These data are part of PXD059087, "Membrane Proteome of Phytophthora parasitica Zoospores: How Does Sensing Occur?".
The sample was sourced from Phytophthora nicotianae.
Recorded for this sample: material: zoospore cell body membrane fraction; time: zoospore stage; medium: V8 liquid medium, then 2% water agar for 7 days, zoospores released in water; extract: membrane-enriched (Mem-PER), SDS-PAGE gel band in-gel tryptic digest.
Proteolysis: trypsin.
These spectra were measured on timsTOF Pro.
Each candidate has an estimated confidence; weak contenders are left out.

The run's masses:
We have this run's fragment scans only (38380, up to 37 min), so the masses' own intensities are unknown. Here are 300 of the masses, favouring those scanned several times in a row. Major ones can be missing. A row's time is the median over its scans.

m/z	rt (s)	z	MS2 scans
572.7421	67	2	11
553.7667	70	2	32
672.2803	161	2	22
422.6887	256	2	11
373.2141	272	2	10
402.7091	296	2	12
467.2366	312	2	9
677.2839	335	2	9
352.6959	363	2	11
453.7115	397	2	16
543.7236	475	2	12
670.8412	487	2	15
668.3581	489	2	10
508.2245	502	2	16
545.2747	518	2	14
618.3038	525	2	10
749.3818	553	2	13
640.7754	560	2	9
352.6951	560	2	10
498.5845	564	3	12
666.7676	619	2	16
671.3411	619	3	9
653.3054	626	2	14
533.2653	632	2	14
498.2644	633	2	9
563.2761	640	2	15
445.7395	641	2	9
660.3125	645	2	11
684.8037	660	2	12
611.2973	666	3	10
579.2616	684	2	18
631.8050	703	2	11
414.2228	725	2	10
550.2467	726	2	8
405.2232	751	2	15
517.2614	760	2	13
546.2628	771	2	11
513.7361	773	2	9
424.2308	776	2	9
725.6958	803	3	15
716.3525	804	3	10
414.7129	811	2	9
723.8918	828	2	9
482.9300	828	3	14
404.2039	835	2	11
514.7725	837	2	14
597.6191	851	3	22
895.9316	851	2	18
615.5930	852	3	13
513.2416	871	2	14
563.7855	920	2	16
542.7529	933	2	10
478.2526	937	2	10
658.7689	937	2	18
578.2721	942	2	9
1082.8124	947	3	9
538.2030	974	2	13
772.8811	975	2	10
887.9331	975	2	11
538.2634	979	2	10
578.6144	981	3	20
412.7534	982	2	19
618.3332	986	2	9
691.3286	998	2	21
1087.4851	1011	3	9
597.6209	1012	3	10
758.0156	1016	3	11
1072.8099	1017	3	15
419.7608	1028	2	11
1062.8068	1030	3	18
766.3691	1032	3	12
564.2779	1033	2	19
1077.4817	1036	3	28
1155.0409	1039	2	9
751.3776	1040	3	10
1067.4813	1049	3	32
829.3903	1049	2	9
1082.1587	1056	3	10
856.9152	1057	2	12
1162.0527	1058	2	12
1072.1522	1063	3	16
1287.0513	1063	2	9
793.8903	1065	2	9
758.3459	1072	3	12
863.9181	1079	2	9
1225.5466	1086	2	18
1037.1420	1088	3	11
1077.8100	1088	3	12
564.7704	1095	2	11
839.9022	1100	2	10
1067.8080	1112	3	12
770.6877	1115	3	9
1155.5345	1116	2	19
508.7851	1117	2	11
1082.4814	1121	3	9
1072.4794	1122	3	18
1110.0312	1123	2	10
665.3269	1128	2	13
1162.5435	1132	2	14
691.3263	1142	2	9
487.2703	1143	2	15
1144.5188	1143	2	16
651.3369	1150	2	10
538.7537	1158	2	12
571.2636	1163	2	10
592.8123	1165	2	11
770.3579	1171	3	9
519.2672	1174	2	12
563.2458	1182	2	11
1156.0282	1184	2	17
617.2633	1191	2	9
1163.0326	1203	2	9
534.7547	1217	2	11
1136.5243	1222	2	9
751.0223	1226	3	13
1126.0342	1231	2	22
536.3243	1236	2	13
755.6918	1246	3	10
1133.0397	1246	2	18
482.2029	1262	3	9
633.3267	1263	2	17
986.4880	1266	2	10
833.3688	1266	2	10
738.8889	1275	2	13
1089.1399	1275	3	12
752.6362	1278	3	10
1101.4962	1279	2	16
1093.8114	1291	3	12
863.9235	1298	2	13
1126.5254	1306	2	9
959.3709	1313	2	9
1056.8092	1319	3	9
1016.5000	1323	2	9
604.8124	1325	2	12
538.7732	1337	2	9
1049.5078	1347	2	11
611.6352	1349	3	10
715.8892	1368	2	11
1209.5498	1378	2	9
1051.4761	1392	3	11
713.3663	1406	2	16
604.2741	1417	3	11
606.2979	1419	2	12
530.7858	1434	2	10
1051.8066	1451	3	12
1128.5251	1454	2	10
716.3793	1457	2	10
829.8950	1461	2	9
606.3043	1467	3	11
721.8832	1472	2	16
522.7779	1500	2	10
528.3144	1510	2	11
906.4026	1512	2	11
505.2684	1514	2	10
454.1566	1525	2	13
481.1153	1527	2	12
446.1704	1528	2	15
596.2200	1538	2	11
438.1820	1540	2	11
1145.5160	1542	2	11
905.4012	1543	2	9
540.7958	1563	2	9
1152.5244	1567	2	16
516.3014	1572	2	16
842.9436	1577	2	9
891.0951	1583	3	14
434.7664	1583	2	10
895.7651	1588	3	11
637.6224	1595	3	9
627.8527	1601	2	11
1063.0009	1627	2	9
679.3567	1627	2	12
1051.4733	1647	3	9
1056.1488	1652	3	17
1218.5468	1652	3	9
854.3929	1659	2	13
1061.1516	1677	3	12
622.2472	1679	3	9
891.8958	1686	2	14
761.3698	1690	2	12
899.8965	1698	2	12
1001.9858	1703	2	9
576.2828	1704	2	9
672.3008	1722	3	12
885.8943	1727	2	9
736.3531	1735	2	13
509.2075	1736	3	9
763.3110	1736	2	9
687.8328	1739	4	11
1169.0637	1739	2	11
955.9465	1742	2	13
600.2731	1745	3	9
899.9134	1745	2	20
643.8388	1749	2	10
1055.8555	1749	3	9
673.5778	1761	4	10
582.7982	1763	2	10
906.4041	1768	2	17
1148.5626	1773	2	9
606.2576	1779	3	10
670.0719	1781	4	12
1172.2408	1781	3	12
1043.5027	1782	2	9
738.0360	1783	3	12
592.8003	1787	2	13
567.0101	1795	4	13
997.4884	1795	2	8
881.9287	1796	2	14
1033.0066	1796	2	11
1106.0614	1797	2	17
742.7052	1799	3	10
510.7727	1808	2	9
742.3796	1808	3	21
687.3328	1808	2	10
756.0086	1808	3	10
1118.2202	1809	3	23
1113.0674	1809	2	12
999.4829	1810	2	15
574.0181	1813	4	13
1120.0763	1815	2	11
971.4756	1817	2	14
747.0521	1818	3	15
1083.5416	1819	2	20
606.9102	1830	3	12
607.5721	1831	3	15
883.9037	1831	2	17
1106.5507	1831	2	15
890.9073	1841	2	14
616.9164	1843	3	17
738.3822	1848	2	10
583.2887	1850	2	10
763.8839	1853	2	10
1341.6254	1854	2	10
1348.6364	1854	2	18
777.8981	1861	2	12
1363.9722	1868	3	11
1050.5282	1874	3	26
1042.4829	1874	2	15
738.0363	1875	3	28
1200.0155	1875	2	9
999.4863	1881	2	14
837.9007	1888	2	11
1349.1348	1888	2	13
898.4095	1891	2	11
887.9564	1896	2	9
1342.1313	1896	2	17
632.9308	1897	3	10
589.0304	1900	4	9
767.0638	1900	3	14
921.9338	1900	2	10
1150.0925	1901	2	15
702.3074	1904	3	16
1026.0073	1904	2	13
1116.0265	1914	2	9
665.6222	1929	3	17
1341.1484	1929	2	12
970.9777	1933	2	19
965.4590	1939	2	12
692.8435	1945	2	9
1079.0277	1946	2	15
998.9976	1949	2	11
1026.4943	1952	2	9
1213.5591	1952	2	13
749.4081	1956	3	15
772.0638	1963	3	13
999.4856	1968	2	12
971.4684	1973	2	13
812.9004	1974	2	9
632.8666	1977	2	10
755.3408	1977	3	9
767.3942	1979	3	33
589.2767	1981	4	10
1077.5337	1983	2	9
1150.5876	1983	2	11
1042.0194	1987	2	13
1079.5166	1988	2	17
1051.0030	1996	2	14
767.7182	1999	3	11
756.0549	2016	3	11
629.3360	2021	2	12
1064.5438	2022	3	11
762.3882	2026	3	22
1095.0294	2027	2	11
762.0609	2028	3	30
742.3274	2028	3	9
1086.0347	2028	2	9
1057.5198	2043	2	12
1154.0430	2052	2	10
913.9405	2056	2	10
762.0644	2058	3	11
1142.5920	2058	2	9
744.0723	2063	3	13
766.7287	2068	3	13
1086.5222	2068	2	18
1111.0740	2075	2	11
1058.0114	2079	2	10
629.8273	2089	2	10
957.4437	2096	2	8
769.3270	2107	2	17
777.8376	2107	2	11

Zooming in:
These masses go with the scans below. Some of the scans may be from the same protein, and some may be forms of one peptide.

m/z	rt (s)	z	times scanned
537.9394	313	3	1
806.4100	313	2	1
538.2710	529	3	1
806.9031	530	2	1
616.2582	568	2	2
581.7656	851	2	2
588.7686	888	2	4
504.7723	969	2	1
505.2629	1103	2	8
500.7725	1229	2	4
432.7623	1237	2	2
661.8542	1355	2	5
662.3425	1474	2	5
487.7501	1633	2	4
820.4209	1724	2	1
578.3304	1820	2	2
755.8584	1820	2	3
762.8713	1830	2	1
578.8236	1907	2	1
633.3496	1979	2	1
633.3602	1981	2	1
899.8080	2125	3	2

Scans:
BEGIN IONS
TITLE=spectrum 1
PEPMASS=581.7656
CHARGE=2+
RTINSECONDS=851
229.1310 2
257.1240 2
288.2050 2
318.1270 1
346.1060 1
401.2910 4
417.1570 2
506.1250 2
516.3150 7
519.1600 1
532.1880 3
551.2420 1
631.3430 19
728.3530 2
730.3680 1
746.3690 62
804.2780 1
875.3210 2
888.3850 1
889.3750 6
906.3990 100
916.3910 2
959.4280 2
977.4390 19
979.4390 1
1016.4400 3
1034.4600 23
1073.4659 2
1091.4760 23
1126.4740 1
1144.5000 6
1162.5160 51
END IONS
Peptide candidates:
1. AGGAC[Carbamidomethyl]DDDLIR (0.99)
From: Clathrin heavy chain (L915_08423, W2GVQ7)
Assignments:
- a4, 229.13
- b4, 257.12
- y2, 288.21
- y3, 401.29
- b5, 417.16
- y4, 516.32
- b6, 532.19
- y5, 631.34
- y6-H2O, 728.35
- y6, 746.37
- b9, 875.32
- y7-H2O, 888.39
- y7-NH3, 889.38
- y7, 906.40
- y8-H2O, 959.43
- y8, 977.44
- y9-H2O, 1016.44
- y9, 1034.46
- y10-H2O, 1073.47
- y10, 1091.48
- parent, 1162.52

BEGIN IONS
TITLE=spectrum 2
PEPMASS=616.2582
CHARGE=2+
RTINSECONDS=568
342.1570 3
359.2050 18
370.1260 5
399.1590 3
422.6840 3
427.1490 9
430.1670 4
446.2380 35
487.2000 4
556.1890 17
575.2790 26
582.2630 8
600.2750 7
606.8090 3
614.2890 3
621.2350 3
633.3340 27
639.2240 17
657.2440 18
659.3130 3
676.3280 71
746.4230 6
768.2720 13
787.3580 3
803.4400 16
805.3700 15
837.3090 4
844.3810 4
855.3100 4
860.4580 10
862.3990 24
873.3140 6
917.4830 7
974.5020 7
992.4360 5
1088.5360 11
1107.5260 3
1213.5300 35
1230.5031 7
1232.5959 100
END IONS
Peptide candidates:
1. [Gln->pyro-Glu]-QEEGETESPSR (0.99)
From: Clathrin heavy chain (L915_08423, W2GVQ7)
Assignments:
- y3, 359.21
- b3, 370.13
- b4, 427.15
- y4, 446.24
- b5, 556.19
- y5, 575.28
- b6-H2O, 639.22
- b6, 657.24
- y6, 676.33
- b7-H2O, 768.27
- y7-H2O, 787.36
- y7, 805.37
- y8-H2O, 844.38
- b8-H2O, 855.31
- y8, 862.40
- b8, 873.31

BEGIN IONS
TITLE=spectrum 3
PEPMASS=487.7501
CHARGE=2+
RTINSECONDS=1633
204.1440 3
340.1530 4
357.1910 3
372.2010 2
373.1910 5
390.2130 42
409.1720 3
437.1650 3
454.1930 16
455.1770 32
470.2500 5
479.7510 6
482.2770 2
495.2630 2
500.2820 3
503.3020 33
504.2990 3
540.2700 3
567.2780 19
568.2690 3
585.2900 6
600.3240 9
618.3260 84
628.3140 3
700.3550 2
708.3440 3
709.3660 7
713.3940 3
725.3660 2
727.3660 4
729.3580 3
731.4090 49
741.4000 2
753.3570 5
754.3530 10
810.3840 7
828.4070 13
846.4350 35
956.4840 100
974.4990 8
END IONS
Peptide candidates:
1. QDLDLWGK (0.99)
From: Clathrin heavy chain (L915_08423, W2GVQ7)
Assignments:
- b3-NH3, 340.15
- internal-LWG, 357.19
- y3-H2O, 372.20
- y3-NH3, 373.19
- y3, 390.21
- b4-H2O, 454.19
- b4-NH3, 455.18
- y4, 503.30
- b5-H2O, 567.28
- b5-NH3, 568.27
- b5, 585.29
- y5-H2O, 600.32
- y5, 618.33
- y6-H2O, 713.39
- y6, 731.41
- b6-H2O, 753.36
- b7-H2O, 810.38
- y7, 846.44
- parent, 974.50

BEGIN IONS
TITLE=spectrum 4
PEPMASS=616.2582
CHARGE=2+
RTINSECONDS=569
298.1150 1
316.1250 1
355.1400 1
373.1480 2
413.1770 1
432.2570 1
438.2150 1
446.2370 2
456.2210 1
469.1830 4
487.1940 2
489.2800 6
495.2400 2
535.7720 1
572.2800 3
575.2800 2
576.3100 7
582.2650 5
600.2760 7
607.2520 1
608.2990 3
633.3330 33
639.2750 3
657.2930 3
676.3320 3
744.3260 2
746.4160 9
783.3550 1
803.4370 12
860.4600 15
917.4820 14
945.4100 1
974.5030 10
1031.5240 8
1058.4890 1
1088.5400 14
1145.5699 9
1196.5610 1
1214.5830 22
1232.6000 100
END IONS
Same precursor as scan 2 and at about the same time. Recurring here: that scan's y4, y5 and y6.
Peptide candidates:
1. [Gln->pyro-Glu]-QEEGETESPSR (0.90)
From: Clathrin heavy chain (L915_08423, W2GVQ7)
Assignments:
- y4, 446.24
- y5, 575.28
- parent-H2O^2, 607.25
- y6, 676.33

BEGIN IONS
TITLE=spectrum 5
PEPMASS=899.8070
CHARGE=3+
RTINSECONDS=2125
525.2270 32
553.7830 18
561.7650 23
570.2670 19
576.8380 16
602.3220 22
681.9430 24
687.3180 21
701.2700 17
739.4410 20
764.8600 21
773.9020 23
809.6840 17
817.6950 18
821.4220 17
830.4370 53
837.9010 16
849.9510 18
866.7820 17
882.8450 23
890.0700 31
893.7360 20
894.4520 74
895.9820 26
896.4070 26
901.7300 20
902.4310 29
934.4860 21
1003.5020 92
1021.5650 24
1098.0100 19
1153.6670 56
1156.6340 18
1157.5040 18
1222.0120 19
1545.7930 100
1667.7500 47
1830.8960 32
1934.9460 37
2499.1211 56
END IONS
Peptide candidates:
1. ALIDQVVQTALPETTNPDEVSTTVR (0.60)
From: Clathrin heavy chain (L915_08423, W2GVQ7), if the peptide is right
Assignments:
- b7, 739.44
- y14-NH3^2, 764.86
- y9, 1003.50
- b10-H2O, 1021.57
- y17, 1830.90

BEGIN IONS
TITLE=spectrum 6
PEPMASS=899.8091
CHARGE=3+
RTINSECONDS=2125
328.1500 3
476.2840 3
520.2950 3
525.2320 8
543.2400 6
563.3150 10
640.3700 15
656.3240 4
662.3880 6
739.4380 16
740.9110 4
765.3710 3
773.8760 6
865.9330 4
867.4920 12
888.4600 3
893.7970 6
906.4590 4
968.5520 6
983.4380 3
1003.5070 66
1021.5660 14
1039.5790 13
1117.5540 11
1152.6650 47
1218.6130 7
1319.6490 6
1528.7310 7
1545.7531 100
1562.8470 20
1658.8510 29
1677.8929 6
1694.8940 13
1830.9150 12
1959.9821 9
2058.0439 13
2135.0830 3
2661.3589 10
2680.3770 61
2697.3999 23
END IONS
Peptide candidates:
1. ALIDQVVQTALPETTNPDEVSTTVR (0.99)
From: Clathrin heavy chain (L915_08423, W2GVQ7)
Assignments:
- internal-PET, 328.15
- y4, 476.28
- internal-PETTN, 543.24
- y5, 563.32
- b6, 640.37
- y6, 662.39
- b7, 739.44
- b8, 867.49
- parent-H2O^3, 893.80
- y8, 906.46
- b9, 968.55
- y9, 1003.51
- b10-H2O, 1021.57
- b10, 1039.58
- y10, 1117.55
- b11, 1152.67
- y11, 1218.61
- y12, 1319.65
- y14-NH3, 1528.73
- y14, 1545.75
- b15-H2O, 1562.85
- y15, 1658.85
- b16-NH3, 1677.89
- b16, 1694.89
- y17, 1830.92
- y19, 2058.04
- b20, 2135.08
- parent, 2697.40

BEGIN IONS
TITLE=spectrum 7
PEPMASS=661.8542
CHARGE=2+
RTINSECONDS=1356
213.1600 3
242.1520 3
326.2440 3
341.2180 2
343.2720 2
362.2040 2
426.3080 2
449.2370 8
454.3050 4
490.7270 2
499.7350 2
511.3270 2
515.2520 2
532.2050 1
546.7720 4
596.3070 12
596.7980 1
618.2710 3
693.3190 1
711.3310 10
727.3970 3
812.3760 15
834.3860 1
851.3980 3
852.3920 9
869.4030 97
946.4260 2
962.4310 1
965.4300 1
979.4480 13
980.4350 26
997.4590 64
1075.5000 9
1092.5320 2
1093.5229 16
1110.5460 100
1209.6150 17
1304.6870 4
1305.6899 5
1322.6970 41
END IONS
Peptide candidates:
1. IVLQGTDFSTNK (0.99)
From: Clathrin heavy chain (L915_08423, W2GVQ7)
Assignments:
- b2, 213.16
- internal-LQ, 242.15
- b3, 326.24
- internal-VLQ, 341.22
- y3, 362.20
- a4, 426.31
- y4, 449.24
- b4, 454.31
- y9-NH3^2, 490.73
- b5, 511.33
- y10-H2O^2, 546.77
- y5, 596.31
- y11-NH3^2, 596.80
- y6-H2O, 693.32
- y6, 711.33
- b7, 727.40
- y7, 812.38
- y8-H2O, 851.40
- y8, 869.40
- y9-H2O, 979.45
- y9-NH3, 980.44
- y9, 997.46
- y10-H2O, 1092.53
- y10-NH3, 1093.52
- y10, 1110.55
- y11, 1209.62
- parent, 1322.70

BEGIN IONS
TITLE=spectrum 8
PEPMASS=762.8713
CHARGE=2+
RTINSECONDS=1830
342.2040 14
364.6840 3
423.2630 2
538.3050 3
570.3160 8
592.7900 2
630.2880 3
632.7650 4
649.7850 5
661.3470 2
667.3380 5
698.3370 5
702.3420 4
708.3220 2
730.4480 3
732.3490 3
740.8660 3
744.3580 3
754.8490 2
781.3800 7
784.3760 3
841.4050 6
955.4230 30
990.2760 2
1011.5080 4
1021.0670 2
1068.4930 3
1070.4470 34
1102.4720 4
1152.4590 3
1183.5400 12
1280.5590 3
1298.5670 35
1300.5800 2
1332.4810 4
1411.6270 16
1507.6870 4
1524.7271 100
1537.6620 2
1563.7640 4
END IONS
Peptide candidates:
1. LLDLDC[Propionamide]NEDYIK (0.90)
From: Clathrin heavy chain (L915_08423, W2GVQ7)
Assignments:
- b3, 342.20
- y3, 423.26
- b5, 570.32
- y10^2, 649.79
- y5, 667.34
- b6, 744.36
- y6, 781.38
- y7, 955.42
- y8, 1070.45
- b9, 1102.47
- y9, 1183.54
- y10-H2O, 1280.56
- y10, 1298.57
- y11, 1411.63
- parent, 1524.73

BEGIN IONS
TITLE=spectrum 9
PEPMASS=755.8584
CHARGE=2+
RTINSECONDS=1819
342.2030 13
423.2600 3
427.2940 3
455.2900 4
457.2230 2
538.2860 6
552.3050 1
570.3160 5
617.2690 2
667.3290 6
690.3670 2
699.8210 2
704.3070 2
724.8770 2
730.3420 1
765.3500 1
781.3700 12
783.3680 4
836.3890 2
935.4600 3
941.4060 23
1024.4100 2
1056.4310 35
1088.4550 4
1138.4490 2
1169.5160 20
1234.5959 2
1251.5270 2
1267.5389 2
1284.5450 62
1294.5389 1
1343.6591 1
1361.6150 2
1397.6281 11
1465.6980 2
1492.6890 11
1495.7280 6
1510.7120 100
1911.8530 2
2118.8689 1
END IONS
Against scan 8, the neutral mass is about 14.03 Da lighter. The peaks in common include that scan's b3, b5, y3, y5 and y6. Moved by the same mass: scan 8's b6 to 730.34, b9 to 1088.46, y7 to 941.41, y8 to 1056.43, y9 to 1169.52.
Peptide candidates:
1. LLDLDC[Carbamidomethyl]NEDYIK (0.99)
From: Clathrin heavy chain (L915_08423, W2GVQ7)
Assignments:
- b3, 342.20
- y3, 423.26
- a4, 427.29
- b4, 455.29
- y4, 538.29
- b5-H2O, 552.31
- b5, 570.32
- y5, 667.33
- b6, 730.34
- y6, 781.37
- y7, 941.41
- y8, 1056.43
- b9, 1088.46
- y9, 1169.52
- b10, 1251.53
- y10, 1284.55
- y11, 1397.63
- parent, 1510.71

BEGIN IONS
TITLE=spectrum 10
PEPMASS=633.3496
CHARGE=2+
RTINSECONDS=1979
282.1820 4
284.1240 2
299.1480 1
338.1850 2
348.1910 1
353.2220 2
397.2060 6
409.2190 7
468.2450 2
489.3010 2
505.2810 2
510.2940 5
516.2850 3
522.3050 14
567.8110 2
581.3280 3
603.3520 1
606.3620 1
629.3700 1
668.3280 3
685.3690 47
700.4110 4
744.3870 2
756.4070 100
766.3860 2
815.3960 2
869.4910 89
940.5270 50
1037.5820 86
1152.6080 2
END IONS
Peptide candidates:
1. LDPALAYLAYR (0.99)
From: Clathrin heavy chain (L915_08423, W2GVQ7)
Assignments:
- internal-PAL, 282.18
- internal-DPA, 284.12
- y2, 338.19
- internal-LAY, 348.19
- internal-PALA, 353.22
- b4, 397.21
- y3, 409.22
- y4-NH3, 505.28
- b5, 510.29
- internal-PALAY, 516.29
- y4, 522.31
- b6, 581.33
- internal-PALAYL, 629.37
- y5, 685.37
- y6, 756.41
- y7, 869.49
- y8, 940.53
- y9, 1037.58
- y10, 1152.61

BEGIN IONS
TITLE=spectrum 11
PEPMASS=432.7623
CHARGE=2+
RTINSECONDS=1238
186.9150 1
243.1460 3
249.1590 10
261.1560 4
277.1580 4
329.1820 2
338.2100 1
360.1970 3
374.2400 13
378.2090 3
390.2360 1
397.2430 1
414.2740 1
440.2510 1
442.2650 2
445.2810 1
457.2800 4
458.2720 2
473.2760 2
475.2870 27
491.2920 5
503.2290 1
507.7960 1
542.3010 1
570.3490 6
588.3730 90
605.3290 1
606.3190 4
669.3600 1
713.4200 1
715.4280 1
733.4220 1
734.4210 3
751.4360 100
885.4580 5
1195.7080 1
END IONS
Peptide candidates:
1. IYITLNK (0.99)
From: Clathrin heavy chain (L915_08423, W2GVQ7)
Assignments:
- y2-H2O, 243.15
- a2, 249.16
- y2, 261.16
- b2, 277.16
- internal-TLN, 329.18
- y3, 374.24
- b3, 390.24
- internal-ITLN, 442.27
- y4-H2O, 457.28
- b4-H2O, 473.28
- y4, 475.29
- b4, 491.29
- y5, 588.37
- y6-H2O, 733.42
- y6, 751.44

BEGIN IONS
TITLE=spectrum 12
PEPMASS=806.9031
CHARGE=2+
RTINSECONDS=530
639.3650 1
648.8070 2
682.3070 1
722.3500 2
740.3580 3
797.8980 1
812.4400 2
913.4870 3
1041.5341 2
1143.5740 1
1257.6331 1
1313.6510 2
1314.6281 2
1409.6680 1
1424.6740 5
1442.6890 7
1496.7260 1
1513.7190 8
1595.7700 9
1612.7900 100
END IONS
Peptide candidates:
1. VAQGNTETATHN[Deamidated]AIGK (0.55)
From: Clathrin heavy chain (L915_08423, W2GVQ7), if the peptide is right
Assignments:
- b13^2, 648.81
- b7-H2O, 682.31
- parent-H2O^2, 797.90
- y8, 812.44
- y9, 913.49
- y11, 1143.57
- y12, 1257.63
- y13, 1314.63
- b14, 1409.67
- y14-H2O, 1424.67
- y14, 1442.69
- y15-NH3, 1496.73
- y15, 1513.72

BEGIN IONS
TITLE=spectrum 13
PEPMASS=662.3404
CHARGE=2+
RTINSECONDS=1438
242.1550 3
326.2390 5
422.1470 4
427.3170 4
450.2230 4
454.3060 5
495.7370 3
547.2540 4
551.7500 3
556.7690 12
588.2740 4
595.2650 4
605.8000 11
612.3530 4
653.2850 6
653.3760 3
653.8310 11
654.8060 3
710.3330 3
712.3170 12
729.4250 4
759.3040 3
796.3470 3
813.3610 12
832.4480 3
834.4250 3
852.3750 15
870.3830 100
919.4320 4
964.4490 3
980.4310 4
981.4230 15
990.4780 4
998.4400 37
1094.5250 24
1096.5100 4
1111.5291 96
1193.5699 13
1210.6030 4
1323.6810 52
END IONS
Against scan 7, the neutral mass is about 0.97 Da heavier. Shared peaks include scan 7's b3 and b4. Moved by the same mass: scan 7's y6 to 712.32, y7 to 813.36, y8 to 870.38, y9 to 998.44, y10 to 1111.53.
Peptide candidates:
1. IVLQGTDFSTN[Deamidated]K (0.95)
From: Clathrin heavy chain (L915_08423, W2GVQ7)
Assignments:
- b3, 326.24
- y4, 450.22
- b4, 454.31
- y10-H2O^2, 547.25
- y11^2, 605.80
- parent-NH3^2, 653.83
- y6, 712.32
- y7-NH3, 796.35
- y7, 813.36
- y8-H2O, 852.38
- y8, 870.38
- y9-H2O, 980.43
- y9-NH3, 981.42
- y9, 998.44
- y10, 1111.53
- y11-NH3, 1193.57
- y11, 1210.60
- parent, 1323.68

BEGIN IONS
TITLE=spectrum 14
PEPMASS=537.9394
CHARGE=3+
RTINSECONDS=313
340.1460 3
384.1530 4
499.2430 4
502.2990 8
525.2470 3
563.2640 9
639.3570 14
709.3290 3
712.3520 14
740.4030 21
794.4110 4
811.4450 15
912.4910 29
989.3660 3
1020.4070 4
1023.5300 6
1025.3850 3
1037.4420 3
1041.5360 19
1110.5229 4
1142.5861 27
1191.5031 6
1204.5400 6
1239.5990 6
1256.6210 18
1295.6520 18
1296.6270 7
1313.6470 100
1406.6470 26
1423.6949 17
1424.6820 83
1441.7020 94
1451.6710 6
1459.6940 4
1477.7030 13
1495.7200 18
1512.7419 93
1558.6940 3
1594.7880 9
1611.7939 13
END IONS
Peptide candidates:
1. VAQGNTETATHNAIGK (0.99)
From: Clathrin heavy chain (L915_08423, W2GVQ7)
Assignments:
- y5, 502.30
- y6, 639.36
- y14-H2O^2, 712.35
- y7, 740.40
- y8-NH3, 794.41
- y8, 811.45
- y9, 912.49
- y10-H2O, 1023.53
- y10, 1041.54
- b11, 1110.52
- y11, 1142.59
- y12-NH3, 1239.60
- y12, 1256.62
- y13-H2O, 1295.65
- y13-NH3, 1296.63
- y13, 1313.65
- y14-H2O, 1423.69
- y14-NH3, 1424.68
- y14, 1441.70
- y15-NH3, 1495.72
- y15, 1512.74

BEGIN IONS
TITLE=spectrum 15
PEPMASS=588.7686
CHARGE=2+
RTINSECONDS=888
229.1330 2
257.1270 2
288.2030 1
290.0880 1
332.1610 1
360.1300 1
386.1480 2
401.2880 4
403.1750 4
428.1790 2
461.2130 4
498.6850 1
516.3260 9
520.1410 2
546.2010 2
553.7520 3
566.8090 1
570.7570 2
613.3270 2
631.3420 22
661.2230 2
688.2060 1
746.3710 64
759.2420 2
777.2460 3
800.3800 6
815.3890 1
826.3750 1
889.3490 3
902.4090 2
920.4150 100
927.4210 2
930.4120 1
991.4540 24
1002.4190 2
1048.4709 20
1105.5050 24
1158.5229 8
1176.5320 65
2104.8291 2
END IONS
Relative to scan 1, the neutral mass is about 14.01 Da heavier. The peaks in common include scan 1's b4, y2, y3, y5 and y6. Shifted by that mass: that scan's b6 to 546.20, y7 to 920.42, y8 to 991.45, y9 to 1048.47, y10 to 1105.51.
Peptide candidates:
1. AGGAC[Propionamide]DDDLIR (0.75)
From: Clathrin heavy chain (L915_08423, W2GVQ7), if the peptide is right
Assignments:
- b4, 257.13
- y2, 288.20
- y3, 401.29
- b6, 546.20
- y5-H2O, 613.33
- y5, 631.34
- b7, 661.22
- y6, 746.37
- b9, 889.35
- y7-H2O, 902.41
- y7, 920.42
- y8, 991.45
- b10, 1002.42
- y9, 1048.47
- y10, 1105.51
- parent, 1176.53

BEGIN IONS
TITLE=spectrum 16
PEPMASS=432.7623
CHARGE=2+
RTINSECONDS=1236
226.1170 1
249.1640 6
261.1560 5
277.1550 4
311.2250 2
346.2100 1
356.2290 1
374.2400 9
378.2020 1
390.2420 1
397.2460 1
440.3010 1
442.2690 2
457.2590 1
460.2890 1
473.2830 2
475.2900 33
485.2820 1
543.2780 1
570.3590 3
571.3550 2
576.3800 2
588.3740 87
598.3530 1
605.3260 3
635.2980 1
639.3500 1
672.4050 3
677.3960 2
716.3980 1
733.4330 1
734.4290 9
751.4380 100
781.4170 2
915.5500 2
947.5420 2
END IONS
The same precursor as scan 11 and at about the same time. Recurring here: scan 11's b2, b3, y2, y3, y4, y5 and y6.
Peptide candidates:
1. IYITLNK (0.99)
From: Clathrin heavy chain (L915_08423, W2GVQ7)
Assignments:
- a2, 249.16
- y2, 261.16
- b2, 277.16
- y3-H2O, 356.23
- y3, 374.24
- internal-YIT, 378.20
- b3, 390.24
- internal-ITLN, 442.27
- b4-H2O, 473.28
- y4, 475.29
- y5-H2O, 570.36
- y5-NH3, 571.36
- y5, 588.37
- y6-H2O, 733.43
- y6, 751.44

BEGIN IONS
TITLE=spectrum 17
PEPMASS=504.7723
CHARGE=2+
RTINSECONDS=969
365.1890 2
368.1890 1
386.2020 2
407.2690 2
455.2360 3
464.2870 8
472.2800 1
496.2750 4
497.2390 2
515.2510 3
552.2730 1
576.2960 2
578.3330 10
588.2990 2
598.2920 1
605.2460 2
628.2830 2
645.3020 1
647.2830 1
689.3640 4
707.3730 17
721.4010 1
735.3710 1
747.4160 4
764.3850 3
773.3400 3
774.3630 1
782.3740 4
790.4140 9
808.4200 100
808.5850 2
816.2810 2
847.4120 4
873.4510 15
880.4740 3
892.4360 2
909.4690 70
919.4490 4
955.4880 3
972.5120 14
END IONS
Peptide candidates:
1. VTTENGLFK (0.99)
From: Clathrin heavy chain (L915_08423, W2GVQ7)
Assignments:
- y3, 407.27
- y8^2, 455.24
- y4, 464.29
- y5, 578.33
- y6-H2O, 689.36
- y6, 707.37
- y7-H2O, 790.41
- y7, 808.42
- y8-NH3, 892.44
- y8, 909.47

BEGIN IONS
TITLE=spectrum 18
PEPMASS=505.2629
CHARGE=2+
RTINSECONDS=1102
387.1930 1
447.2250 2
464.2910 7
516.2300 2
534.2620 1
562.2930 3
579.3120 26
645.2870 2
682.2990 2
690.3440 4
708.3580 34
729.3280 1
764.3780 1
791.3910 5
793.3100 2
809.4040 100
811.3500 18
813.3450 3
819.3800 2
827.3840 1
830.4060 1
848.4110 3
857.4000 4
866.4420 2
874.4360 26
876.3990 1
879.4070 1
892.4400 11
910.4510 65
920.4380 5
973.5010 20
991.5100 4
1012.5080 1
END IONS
Relative to scan 17, the neutral mass is about 0.98 Da heavier. The peaks in common include that scan's y4. Moved by the same mass: scan 17's y5 to 579.31, y6 to 708.36, y7 to 809.40, y8 to 910.45.
Peptide candidates:
1. VTTEN[Deamidated]GLFK (0.98)
From: Clathrin heavy chain (L915_08423, W2GVQ7)
Assignments:
- y4, 464.29
- y5-NH3, 562.29
- y5, 579.31
- y6-H2O, 690.34
- y6, 708.36
- y7-H2O, 791.39
- y7, 809.40
- y8-H2O, 892.44
- y8, 910.45

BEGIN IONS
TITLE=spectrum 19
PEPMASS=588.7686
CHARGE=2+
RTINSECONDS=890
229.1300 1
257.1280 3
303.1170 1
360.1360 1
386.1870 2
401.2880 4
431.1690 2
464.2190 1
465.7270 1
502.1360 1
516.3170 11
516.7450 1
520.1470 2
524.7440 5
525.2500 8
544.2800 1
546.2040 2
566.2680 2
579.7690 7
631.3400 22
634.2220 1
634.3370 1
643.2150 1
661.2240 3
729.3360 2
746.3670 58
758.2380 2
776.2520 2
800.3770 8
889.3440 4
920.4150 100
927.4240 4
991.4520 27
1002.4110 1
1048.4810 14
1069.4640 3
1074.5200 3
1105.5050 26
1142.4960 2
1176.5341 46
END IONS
Relative to scan 1, the neutral mass is about 14.01 Da heavier. The peaks in common include that scan's b4, y3, y4, y5 and y6. Shifted by that mass: that scan's b5 to 431.17, b6 to 546.20, b9 to 889.34, y7 to 920.42, y8 to 991.45.
Peptide candidates:
1. AGGAC[Propionamide]DDDLIR (0.90)
From: Clathrin heavy chain (L915_08423, W2GVQ7)
Assignments:
- a4, 229.13
- b4, 257.13
- internal-GGAC[Propionamide], 360.14
- y3, 401.29
- b5, 431.17
- y4, 516.32
- y9^2, 524.74
- b6, 546.20
- parent-H2O^2, 579.77
- y5, 631.34
- b7-H2O, 643.22
- b7, 661.22
- y6-NH3, 729.34
- y6, 746.37
- b8-H2O, 758.24
- b8, 776.25
- b9, 889.34
- y7, 920.42
- y8, 991.45
- b10, 1002.41
- y9, 1048.48
- y10, 1105.51
- parent, 1176.53

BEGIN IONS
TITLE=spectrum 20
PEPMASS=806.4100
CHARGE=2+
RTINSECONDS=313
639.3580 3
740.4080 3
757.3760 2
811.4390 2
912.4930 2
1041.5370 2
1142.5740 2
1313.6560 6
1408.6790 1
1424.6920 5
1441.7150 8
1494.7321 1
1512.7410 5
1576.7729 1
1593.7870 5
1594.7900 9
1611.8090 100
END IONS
The same neutral mass as scan 14, at another charge and at about the same time. The peaks in common include scan 14's y7, y8, y9, y10, y11, y13, y14 and y15.
Peptide candidates:
1. VAQGNTETATHNAIGK (0.99)
From: Clathrin heavy chain (L915_08423, W2GVQ7)
Assignments:
- y6, 639.36
- y7, 740.41
- y8, 811.44
- y9, 912.49
- y10, 1041.54
- y11, 1142.57
- y13, 1313.66
- b14, 1408.68
- y14-NH3, 1424.69
- y14, 1441.72
- y15-H2O, 1494.73
- y15, 1512.74
- parent, 1611.81

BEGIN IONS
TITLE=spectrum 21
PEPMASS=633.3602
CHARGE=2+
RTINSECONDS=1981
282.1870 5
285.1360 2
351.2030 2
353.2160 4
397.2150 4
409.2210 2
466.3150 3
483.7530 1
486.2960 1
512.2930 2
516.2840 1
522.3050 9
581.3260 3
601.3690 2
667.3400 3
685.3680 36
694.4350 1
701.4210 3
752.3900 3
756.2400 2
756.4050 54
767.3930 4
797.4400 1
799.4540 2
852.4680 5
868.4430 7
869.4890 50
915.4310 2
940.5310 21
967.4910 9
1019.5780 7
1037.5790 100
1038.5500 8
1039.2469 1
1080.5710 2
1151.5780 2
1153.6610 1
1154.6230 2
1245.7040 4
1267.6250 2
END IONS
Same precursor as scan 10 and at about the same time. Recurring here: scan 10's b6, y3, y4, y5, y6, y7, y8 and y9.
Peptide candidates:
1. LDPALAYLAYR (0.90)
From: Clathrin heavy chain (L915_08423, W2GVQ7)
Assignments:
- internal-PALA, 353.22
- y3, 409.22
- internal-PALAY, 516.28
- y4, 522.31
- b6, 581.33
- y5, 685.37
- y6, 756.41
- y7-NH3, 852.47
- y7, 869.49
- y8, 940.53
- y9, 1037.58

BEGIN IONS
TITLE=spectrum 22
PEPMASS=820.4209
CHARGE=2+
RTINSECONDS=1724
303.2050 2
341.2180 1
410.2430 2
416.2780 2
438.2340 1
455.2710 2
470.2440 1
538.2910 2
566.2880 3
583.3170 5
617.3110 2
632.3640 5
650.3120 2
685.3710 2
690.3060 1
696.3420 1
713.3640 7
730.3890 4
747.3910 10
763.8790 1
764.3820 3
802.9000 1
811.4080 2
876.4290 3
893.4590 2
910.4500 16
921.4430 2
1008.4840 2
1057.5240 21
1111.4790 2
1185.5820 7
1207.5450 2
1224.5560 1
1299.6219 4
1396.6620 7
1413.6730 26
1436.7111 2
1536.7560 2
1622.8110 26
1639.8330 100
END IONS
Peptide candidates:
1. LINNQFYDSEIVGK (0.99)
From: Clathrin heavy chain (L915_08423, W2GVQ7)
Assignments:
- y3, 303.21
- b3, 341.22
- b4-NH3, 438.23
- b5-NH3, 566.29
- b5, 583.32
- y6, 632.36
- y11^2, 650.31
- b6-NH3, 713.36
- b6, 730.39
- y7, 747.39
- y13^2, 763.88
- parent-H2O^2, 811.41
- b7-NH3, 876.43
- b7, 893.46
- y8, 910.45
- b8, 1008.48
- y9, 1057.52
- y10, 1185.58
- b10-NH3, 1207.55
- b10, 1224.56
- y11, 1299.62
- y12-NH3, 1396.66
- y12, 1413.67
- b12, 1436.71
- parent, 1639.83

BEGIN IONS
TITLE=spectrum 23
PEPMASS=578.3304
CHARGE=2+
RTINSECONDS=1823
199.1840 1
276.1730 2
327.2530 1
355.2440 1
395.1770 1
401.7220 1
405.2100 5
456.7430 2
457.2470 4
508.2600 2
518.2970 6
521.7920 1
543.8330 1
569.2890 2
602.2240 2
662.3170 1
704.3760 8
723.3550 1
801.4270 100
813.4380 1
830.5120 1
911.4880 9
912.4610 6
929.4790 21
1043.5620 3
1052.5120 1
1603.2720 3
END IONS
Peptide candidates:
1. LLQPWLETR (0.99)
From: Clathrin heavy chain (L915_08423, W2GVQ7)
Assignments:
- a2, 199.18
- y3, 405.21
- y4, 518.30
- y8^2, 521.79
- y5, 704.38
- y6, 801.43
- y7-H2O, 911.49
- y7-NH3, 912.46
- y7, 929.48

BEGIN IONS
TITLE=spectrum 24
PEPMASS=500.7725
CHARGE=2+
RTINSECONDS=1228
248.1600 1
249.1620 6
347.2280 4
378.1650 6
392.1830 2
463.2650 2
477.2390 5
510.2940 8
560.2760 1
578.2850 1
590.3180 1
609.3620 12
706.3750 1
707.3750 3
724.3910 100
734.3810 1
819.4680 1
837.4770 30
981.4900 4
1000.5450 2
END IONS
Peptide candidates:
1. YIDVYVTK (0.99)
From: Clathrin heavy chain (L915_08423, W2GVQ7)
Assignments:
- y2, 248.16
- a2, 249.16
- y3, 347.23
- internal-DVY, 378.17
- b3, 392.18
- internal-DVYV, 477.24
- y4, 510.29
- y5, 609.36
- y6-H2O, 706.38
- y6, 724.39
- y7-H2O, 819.47
- y7, 837.48
- parent, 1000.55

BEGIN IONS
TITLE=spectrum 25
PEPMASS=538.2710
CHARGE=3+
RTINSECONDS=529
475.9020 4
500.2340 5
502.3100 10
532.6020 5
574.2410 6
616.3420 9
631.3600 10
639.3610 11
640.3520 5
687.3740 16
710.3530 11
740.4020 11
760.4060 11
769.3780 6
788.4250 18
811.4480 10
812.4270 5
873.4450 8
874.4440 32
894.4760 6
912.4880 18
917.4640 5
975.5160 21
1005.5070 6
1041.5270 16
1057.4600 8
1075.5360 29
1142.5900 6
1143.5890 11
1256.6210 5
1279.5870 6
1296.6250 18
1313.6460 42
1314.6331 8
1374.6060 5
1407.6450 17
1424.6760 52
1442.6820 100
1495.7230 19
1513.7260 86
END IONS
Peptide candidates:
1. VAQGNTETATHNAIGK selected as M+1 (0.50)
2. VAQGN[Deamidated]TETATHNAIGK (0.20)
3. VAQ[Deamidated]GNTETATHNAIGK (0.15)
From: Clathrin heavy chain (L915_08423, W2GVQ7)
Assignments for the leading candidate:
- y6, 639.36
- y7, 740.40
- y8, 811.45
- y9-H2O, 894.48
- y9, 912.49
- y10, 1041.53
- y11, 1142.59
- y11 M+1, 1143.59
- y12, 1256.62
- y13-NH3, 1296.63
- y13, 1313.65
- y14-NH3, 1424.68
- y15-NH3, 1495.72

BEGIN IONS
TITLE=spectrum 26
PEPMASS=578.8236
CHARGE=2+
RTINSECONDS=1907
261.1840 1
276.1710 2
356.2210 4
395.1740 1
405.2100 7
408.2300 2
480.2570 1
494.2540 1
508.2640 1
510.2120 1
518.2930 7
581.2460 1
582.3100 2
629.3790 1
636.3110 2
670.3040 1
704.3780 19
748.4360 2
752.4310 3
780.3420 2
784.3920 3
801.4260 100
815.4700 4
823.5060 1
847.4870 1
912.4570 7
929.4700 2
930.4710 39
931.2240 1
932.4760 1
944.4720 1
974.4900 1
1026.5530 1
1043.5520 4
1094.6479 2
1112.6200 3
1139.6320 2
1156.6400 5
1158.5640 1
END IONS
Relative to scan 23, the neutral mass is about 0.99 Da heavier. Shared peaks include that scan's y3, y4, y5 and y6. Moved by the same mass: scan 23's y7 to 930.47.
Peptide candidates:
1. LLQ[Deamidated]PWLETR (0.99)
From: Clathrin heavy chain (L915_08423, W2GVQ7)
Assignments:
- y2, 276.17
- b3, 356.22
- y3, 405.21
- y4, 518.29
- y5, 704.38
- b6, 752.43
- y6-NH3, 784.39
- y6, 801.43
- y7-H2O, 912.46
- y7, 930.47
- y8, 1043.55
- parent, 1156.64

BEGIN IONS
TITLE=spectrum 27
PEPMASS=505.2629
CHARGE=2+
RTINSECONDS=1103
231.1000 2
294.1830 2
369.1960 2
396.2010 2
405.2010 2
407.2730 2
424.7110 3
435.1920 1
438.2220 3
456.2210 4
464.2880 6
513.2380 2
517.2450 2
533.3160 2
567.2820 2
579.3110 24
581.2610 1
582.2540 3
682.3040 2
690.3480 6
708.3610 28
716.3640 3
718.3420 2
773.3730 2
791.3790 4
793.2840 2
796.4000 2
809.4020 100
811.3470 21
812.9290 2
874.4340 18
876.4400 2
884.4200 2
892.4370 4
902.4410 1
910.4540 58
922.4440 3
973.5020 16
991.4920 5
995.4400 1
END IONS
Same precursor as scan 18 and at about the same time. Recurring here: that scan's y4, y5, y6, y7 and y8.
Peptide candidates:
1. VTTEN[Deamidated]GLFK (0.99)
From: Clathrin heavy chain (L915_08423, W2GVQ7)
Assignments:
- internal-TE, 231.10
- y2, 294.18
- y7-H2O^2, 396.20
- y7^2, 405.20
- y3, 407.27
- y4, 464.29
- y5, 579.31
- y6-H2O, 690.35
- y6, 708.36
- y7-H2O, 791.38
- y7, 809.40
- y8-H2O, 892.44
- y8, 910.45

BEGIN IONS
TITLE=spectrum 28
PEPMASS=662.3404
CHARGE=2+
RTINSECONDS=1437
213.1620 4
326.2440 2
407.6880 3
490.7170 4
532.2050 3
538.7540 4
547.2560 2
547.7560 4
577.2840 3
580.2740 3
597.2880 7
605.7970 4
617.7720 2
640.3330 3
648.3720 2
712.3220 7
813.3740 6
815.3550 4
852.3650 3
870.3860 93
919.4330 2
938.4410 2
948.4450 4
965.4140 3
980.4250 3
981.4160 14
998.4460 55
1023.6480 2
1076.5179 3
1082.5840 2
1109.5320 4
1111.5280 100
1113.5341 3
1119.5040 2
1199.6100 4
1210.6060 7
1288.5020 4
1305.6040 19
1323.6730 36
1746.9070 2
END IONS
Same precursor as scan 13 and at about the same time. The peaks in common include that scan's b3, y6, y7, y8, y9, y10, y11 and y11^2.
Peptide candidates:
1. IVLQGTDFSTN[Deamidated]K (0.95)
From: Clathrin heavy chain (L915_08423, W2GVQ7)
Assignments:
- b2, 213.16
- b3, 326.24
- y9-H2O^2, 490.72
- y10-H2O^2, 547.26
- y10-NH3^2, 547.76
- y5, 597.29
- y11^2, 605.80
- y6, 712.32
- y7, 813.37
- y8-H2O, 852.37
- y8, 870.39
- y9-H2O, 980.43
- y9-NH3, 981.42
- y9, 998.45
- y10, 1111.53
- y11, 1210.61

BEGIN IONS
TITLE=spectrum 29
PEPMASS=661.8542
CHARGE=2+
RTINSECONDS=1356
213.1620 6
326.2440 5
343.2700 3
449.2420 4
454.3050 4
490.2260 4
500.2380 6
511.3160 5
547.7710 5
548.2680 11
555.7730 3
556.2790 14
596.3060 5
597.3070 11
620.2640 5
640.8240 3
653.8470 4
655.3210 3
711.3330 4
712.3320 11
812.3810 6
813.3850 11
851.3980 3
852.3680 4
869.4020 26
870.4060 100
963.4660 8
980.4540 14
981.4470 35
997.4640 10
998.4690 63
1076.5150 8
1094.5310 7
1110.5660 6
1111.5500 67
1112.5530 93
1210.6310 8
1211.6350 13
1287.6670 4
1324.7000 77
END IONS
The same precursor as scan 7 and at about the same time. Recurring here: that scan's b4, b5, y4, y5, y6, y7, y8 and y9.
Peptide candidates:
1. IVLQGTDFSTNK (0.90)
From: Clathrin heavy chain (L915_08423, W2GVQ7)
Assignments:
- b2, 213.16
- b3, 326.24
- y4, 449.24
- b4, 454.31
- y9-H2O^2, 490.23
- b5, 511.32
- y10^2, 555.77
- y5, 596.31
- y6, 711.33
- y7, 812.38
- y8-H2O, 851.40
- y8-NH3, 852.37
- y8, 869.40
- y9, 997.46

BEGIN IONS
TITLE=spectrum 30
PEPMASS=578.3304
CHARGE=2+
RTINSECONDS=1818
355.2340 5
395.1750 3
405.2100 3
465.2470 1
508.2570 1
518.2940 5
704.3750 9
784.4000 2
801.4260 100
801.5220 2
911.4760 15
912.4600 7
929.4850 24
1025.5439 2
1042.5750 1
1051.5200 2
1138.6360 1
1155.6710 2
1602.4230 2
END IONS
Same precursor as scan 23 and at about the same time. Shared peaks include scan 23's y3, y4, y5, y6 and y7.
Peptide candidates:
1. LLQPWLETR (0.99)
From: Clathrin heavy chain (L915_08423, W2GVQ7)
Assignments:
- b3, 355.23
- y3, 405.21
- y7^2, 465.25
- y4, 518.29
- y5, 704.38
- y6-NH3, 784.40
- y6, 801.43
- y7-H2O, 911.48
- y7-NH3, 912.46
- y7, 929.49
- y8-NH3, 1025.54
- y8, 1042.58

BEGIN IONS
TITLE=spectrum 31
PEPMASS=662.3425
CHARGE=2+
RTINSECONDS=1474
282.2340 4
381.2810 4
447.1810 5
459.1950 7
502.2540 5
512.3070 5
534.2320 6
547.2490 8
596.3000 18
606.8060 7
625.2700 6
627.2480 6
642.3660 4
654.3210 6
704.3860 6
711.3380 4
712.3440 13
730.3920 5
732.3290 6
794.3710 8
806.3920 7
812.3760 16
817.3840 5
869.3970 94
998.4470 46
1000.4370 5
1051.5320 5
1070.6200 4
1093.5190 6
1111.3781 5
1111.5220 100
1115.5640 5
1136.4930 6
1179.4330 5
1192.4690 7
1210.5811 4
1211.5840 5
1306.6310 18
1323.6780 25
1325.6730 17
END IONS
Same precursor as scan 13. A modification may sit on another residue here, which would move the fragments between the two sites. Recurring here: that scan's y9, y10 and y11.
Peptide candidates:
1. IVLQ[Deamidated]GTDFSTNK (0.99)
From: Clathrin heavy chain (L915_08423, W2GVQ7)
Assignments:
- b5, 512.31
- y5, 596.30
- y6, 711.34
- y7-H2O, 794.37
- y7, 812.38
- y8, 869.40
- y9, 998.45
- y10-H2O, 1093.52
- y10, 1111.52
- y11, 1210.58
- y11 M+1, 1211.58
- parent, 1323.68

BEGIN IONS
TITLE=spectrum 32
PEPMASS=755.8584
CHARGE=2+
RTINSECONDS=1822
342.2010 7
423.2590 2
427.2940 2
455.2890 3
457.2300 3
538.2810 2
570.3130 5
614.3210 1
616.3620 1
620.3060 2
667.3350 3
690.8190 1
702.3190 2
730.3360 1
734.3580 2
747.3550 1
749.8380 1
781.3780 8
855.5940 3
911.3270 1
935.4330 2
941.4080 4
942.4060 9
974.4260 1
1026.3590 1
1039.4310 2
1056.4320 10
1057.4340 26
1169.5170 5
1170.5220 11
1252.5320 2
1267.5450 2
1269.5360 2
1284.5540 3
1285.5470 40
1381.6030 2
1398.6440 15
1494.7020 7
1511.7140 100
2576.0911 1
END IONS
The same precursor as scan 9 and at about the same time. Shared peaks include that scan's y3, y4, y5, y6, y7, y8, y9 and y10.
Peptide candidates:
1. LLDLDC[Carbamidomethyl]NEDYIK (0.99)
From: Clathrin heavy chain (L915_08423, W2GVQ7)
Assignments:
- b3, 342.20
- y3, 423.26
- a4, 427.29
- b4, 455.29
- y4, 538.28
- b5, 570.31
- y5, 667.34
- b6, 730.34
- parent-NH3^2, 747.36
- y6, 781.38
- y7, 941.41
- y8, 1056.43
- y9, 1169.52
- y10, 1284.55

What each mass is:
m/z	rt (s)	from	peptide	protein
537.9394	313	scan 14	VAQGNTETATHNAIGK	Clathrin heavy chain (W2GVQ7)
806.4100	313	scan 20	VAQGNTETATHNAIGK	Clathrin heavy chain (W2GVQ7)
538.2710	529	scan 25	VAQGNTETATHNAIGK selected as M+1 (modification uncertain)	Clathrin heavy chain (W2GVQ7)
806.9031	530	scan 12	VAQGNTETATHN[Deamidated]AIGK (uncertain)	Clathrin heavy chain (W2GVQ7), if the peptide is right
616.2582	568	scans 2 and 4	[Gln->pyro-Glu]-QEEGETESPSR	Clathrin heavy chain (W2GVQ7)
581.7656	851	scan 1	AGGAC[Carbamidomethyl]DDDLIR	Clathrin heavy chain (W2GVQ7)
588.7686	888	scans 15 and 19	AGGAC[Propionamide]DDDLIR	Clathrin heavy chain (W2GVQ7)
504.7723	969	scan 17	VTTENGLFK	Clathrin heavy chain (W2GVQ7)
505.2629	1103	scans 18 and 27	VTTEN[Deamidated]GLFK	Clathrin heavy chain (W2GVQ7)
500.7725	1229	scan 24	YIDVYVTK	Clathrin heavy chain (W2GVQ7)
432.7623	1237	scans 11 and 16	IYITLNK	Clathrin heavy chain (W2GVQ7)
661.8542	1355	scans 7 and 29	IVLQGTDFSTNK	Clathrin heavy chain (W2GVQ7)
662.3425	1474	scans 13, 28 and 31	IVLQ[Deamidated]GTDFSTNK	Clathrin heavy chain (W2GVQ7)
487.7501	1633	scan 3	QDLDLWGK	Clathrin heavy chain (W2GVQ7)
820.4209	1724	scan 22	LINNQFYDSEIVGK	Clathrin heavy chain (W2GVQ7)
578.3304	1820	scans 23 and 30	LLQPWLETR	Clathrin heavy chain (W2GVQ7)
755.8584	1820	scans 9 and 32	LLDLDC[Carbamidomethyl]NEDYIK	Clathrin heavy chain (W2GVQ7)
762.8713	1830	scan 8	LLDLDC[Propionamide]NEDYIK	Clathrin heavy chain (W2GVQ7)
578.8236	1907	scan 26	LLQ[Deamidated]PWLETR	Clathrin heavy chain (W2GVQ7)
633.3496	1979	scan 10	LDPALAYLAYR	Clathrin heavy chain (W2GVQ7)
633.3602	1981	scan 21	LDPALAYLAYR	Clathrin heavy chain (W2GVQ7)
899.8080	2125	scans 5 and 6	ALIDQVVQTALPETTNPDEVSTTVR	Clathrin heavy chain (W2GVQ7)

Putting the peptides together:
- Scans 1, 2, 3, 4, 6, 7, 8, 9, 10, 11, 13, 14, 16, 17, 18, 19, 20, 21, 22, 23, 24, 25, 26, 27, 28, 29, 30, 31 and 32: 13 peptides of Clathrin heavy chain (L915_08423, W2GVQ7). These scans cover residues 806-813, 826-837, 863-894, 900-913, 918-928, 930-949, 959-966, 971-981, 983-1007 and 1025-1036 of its 1719 residues. Scans 5, 12 and 15 may belong here too.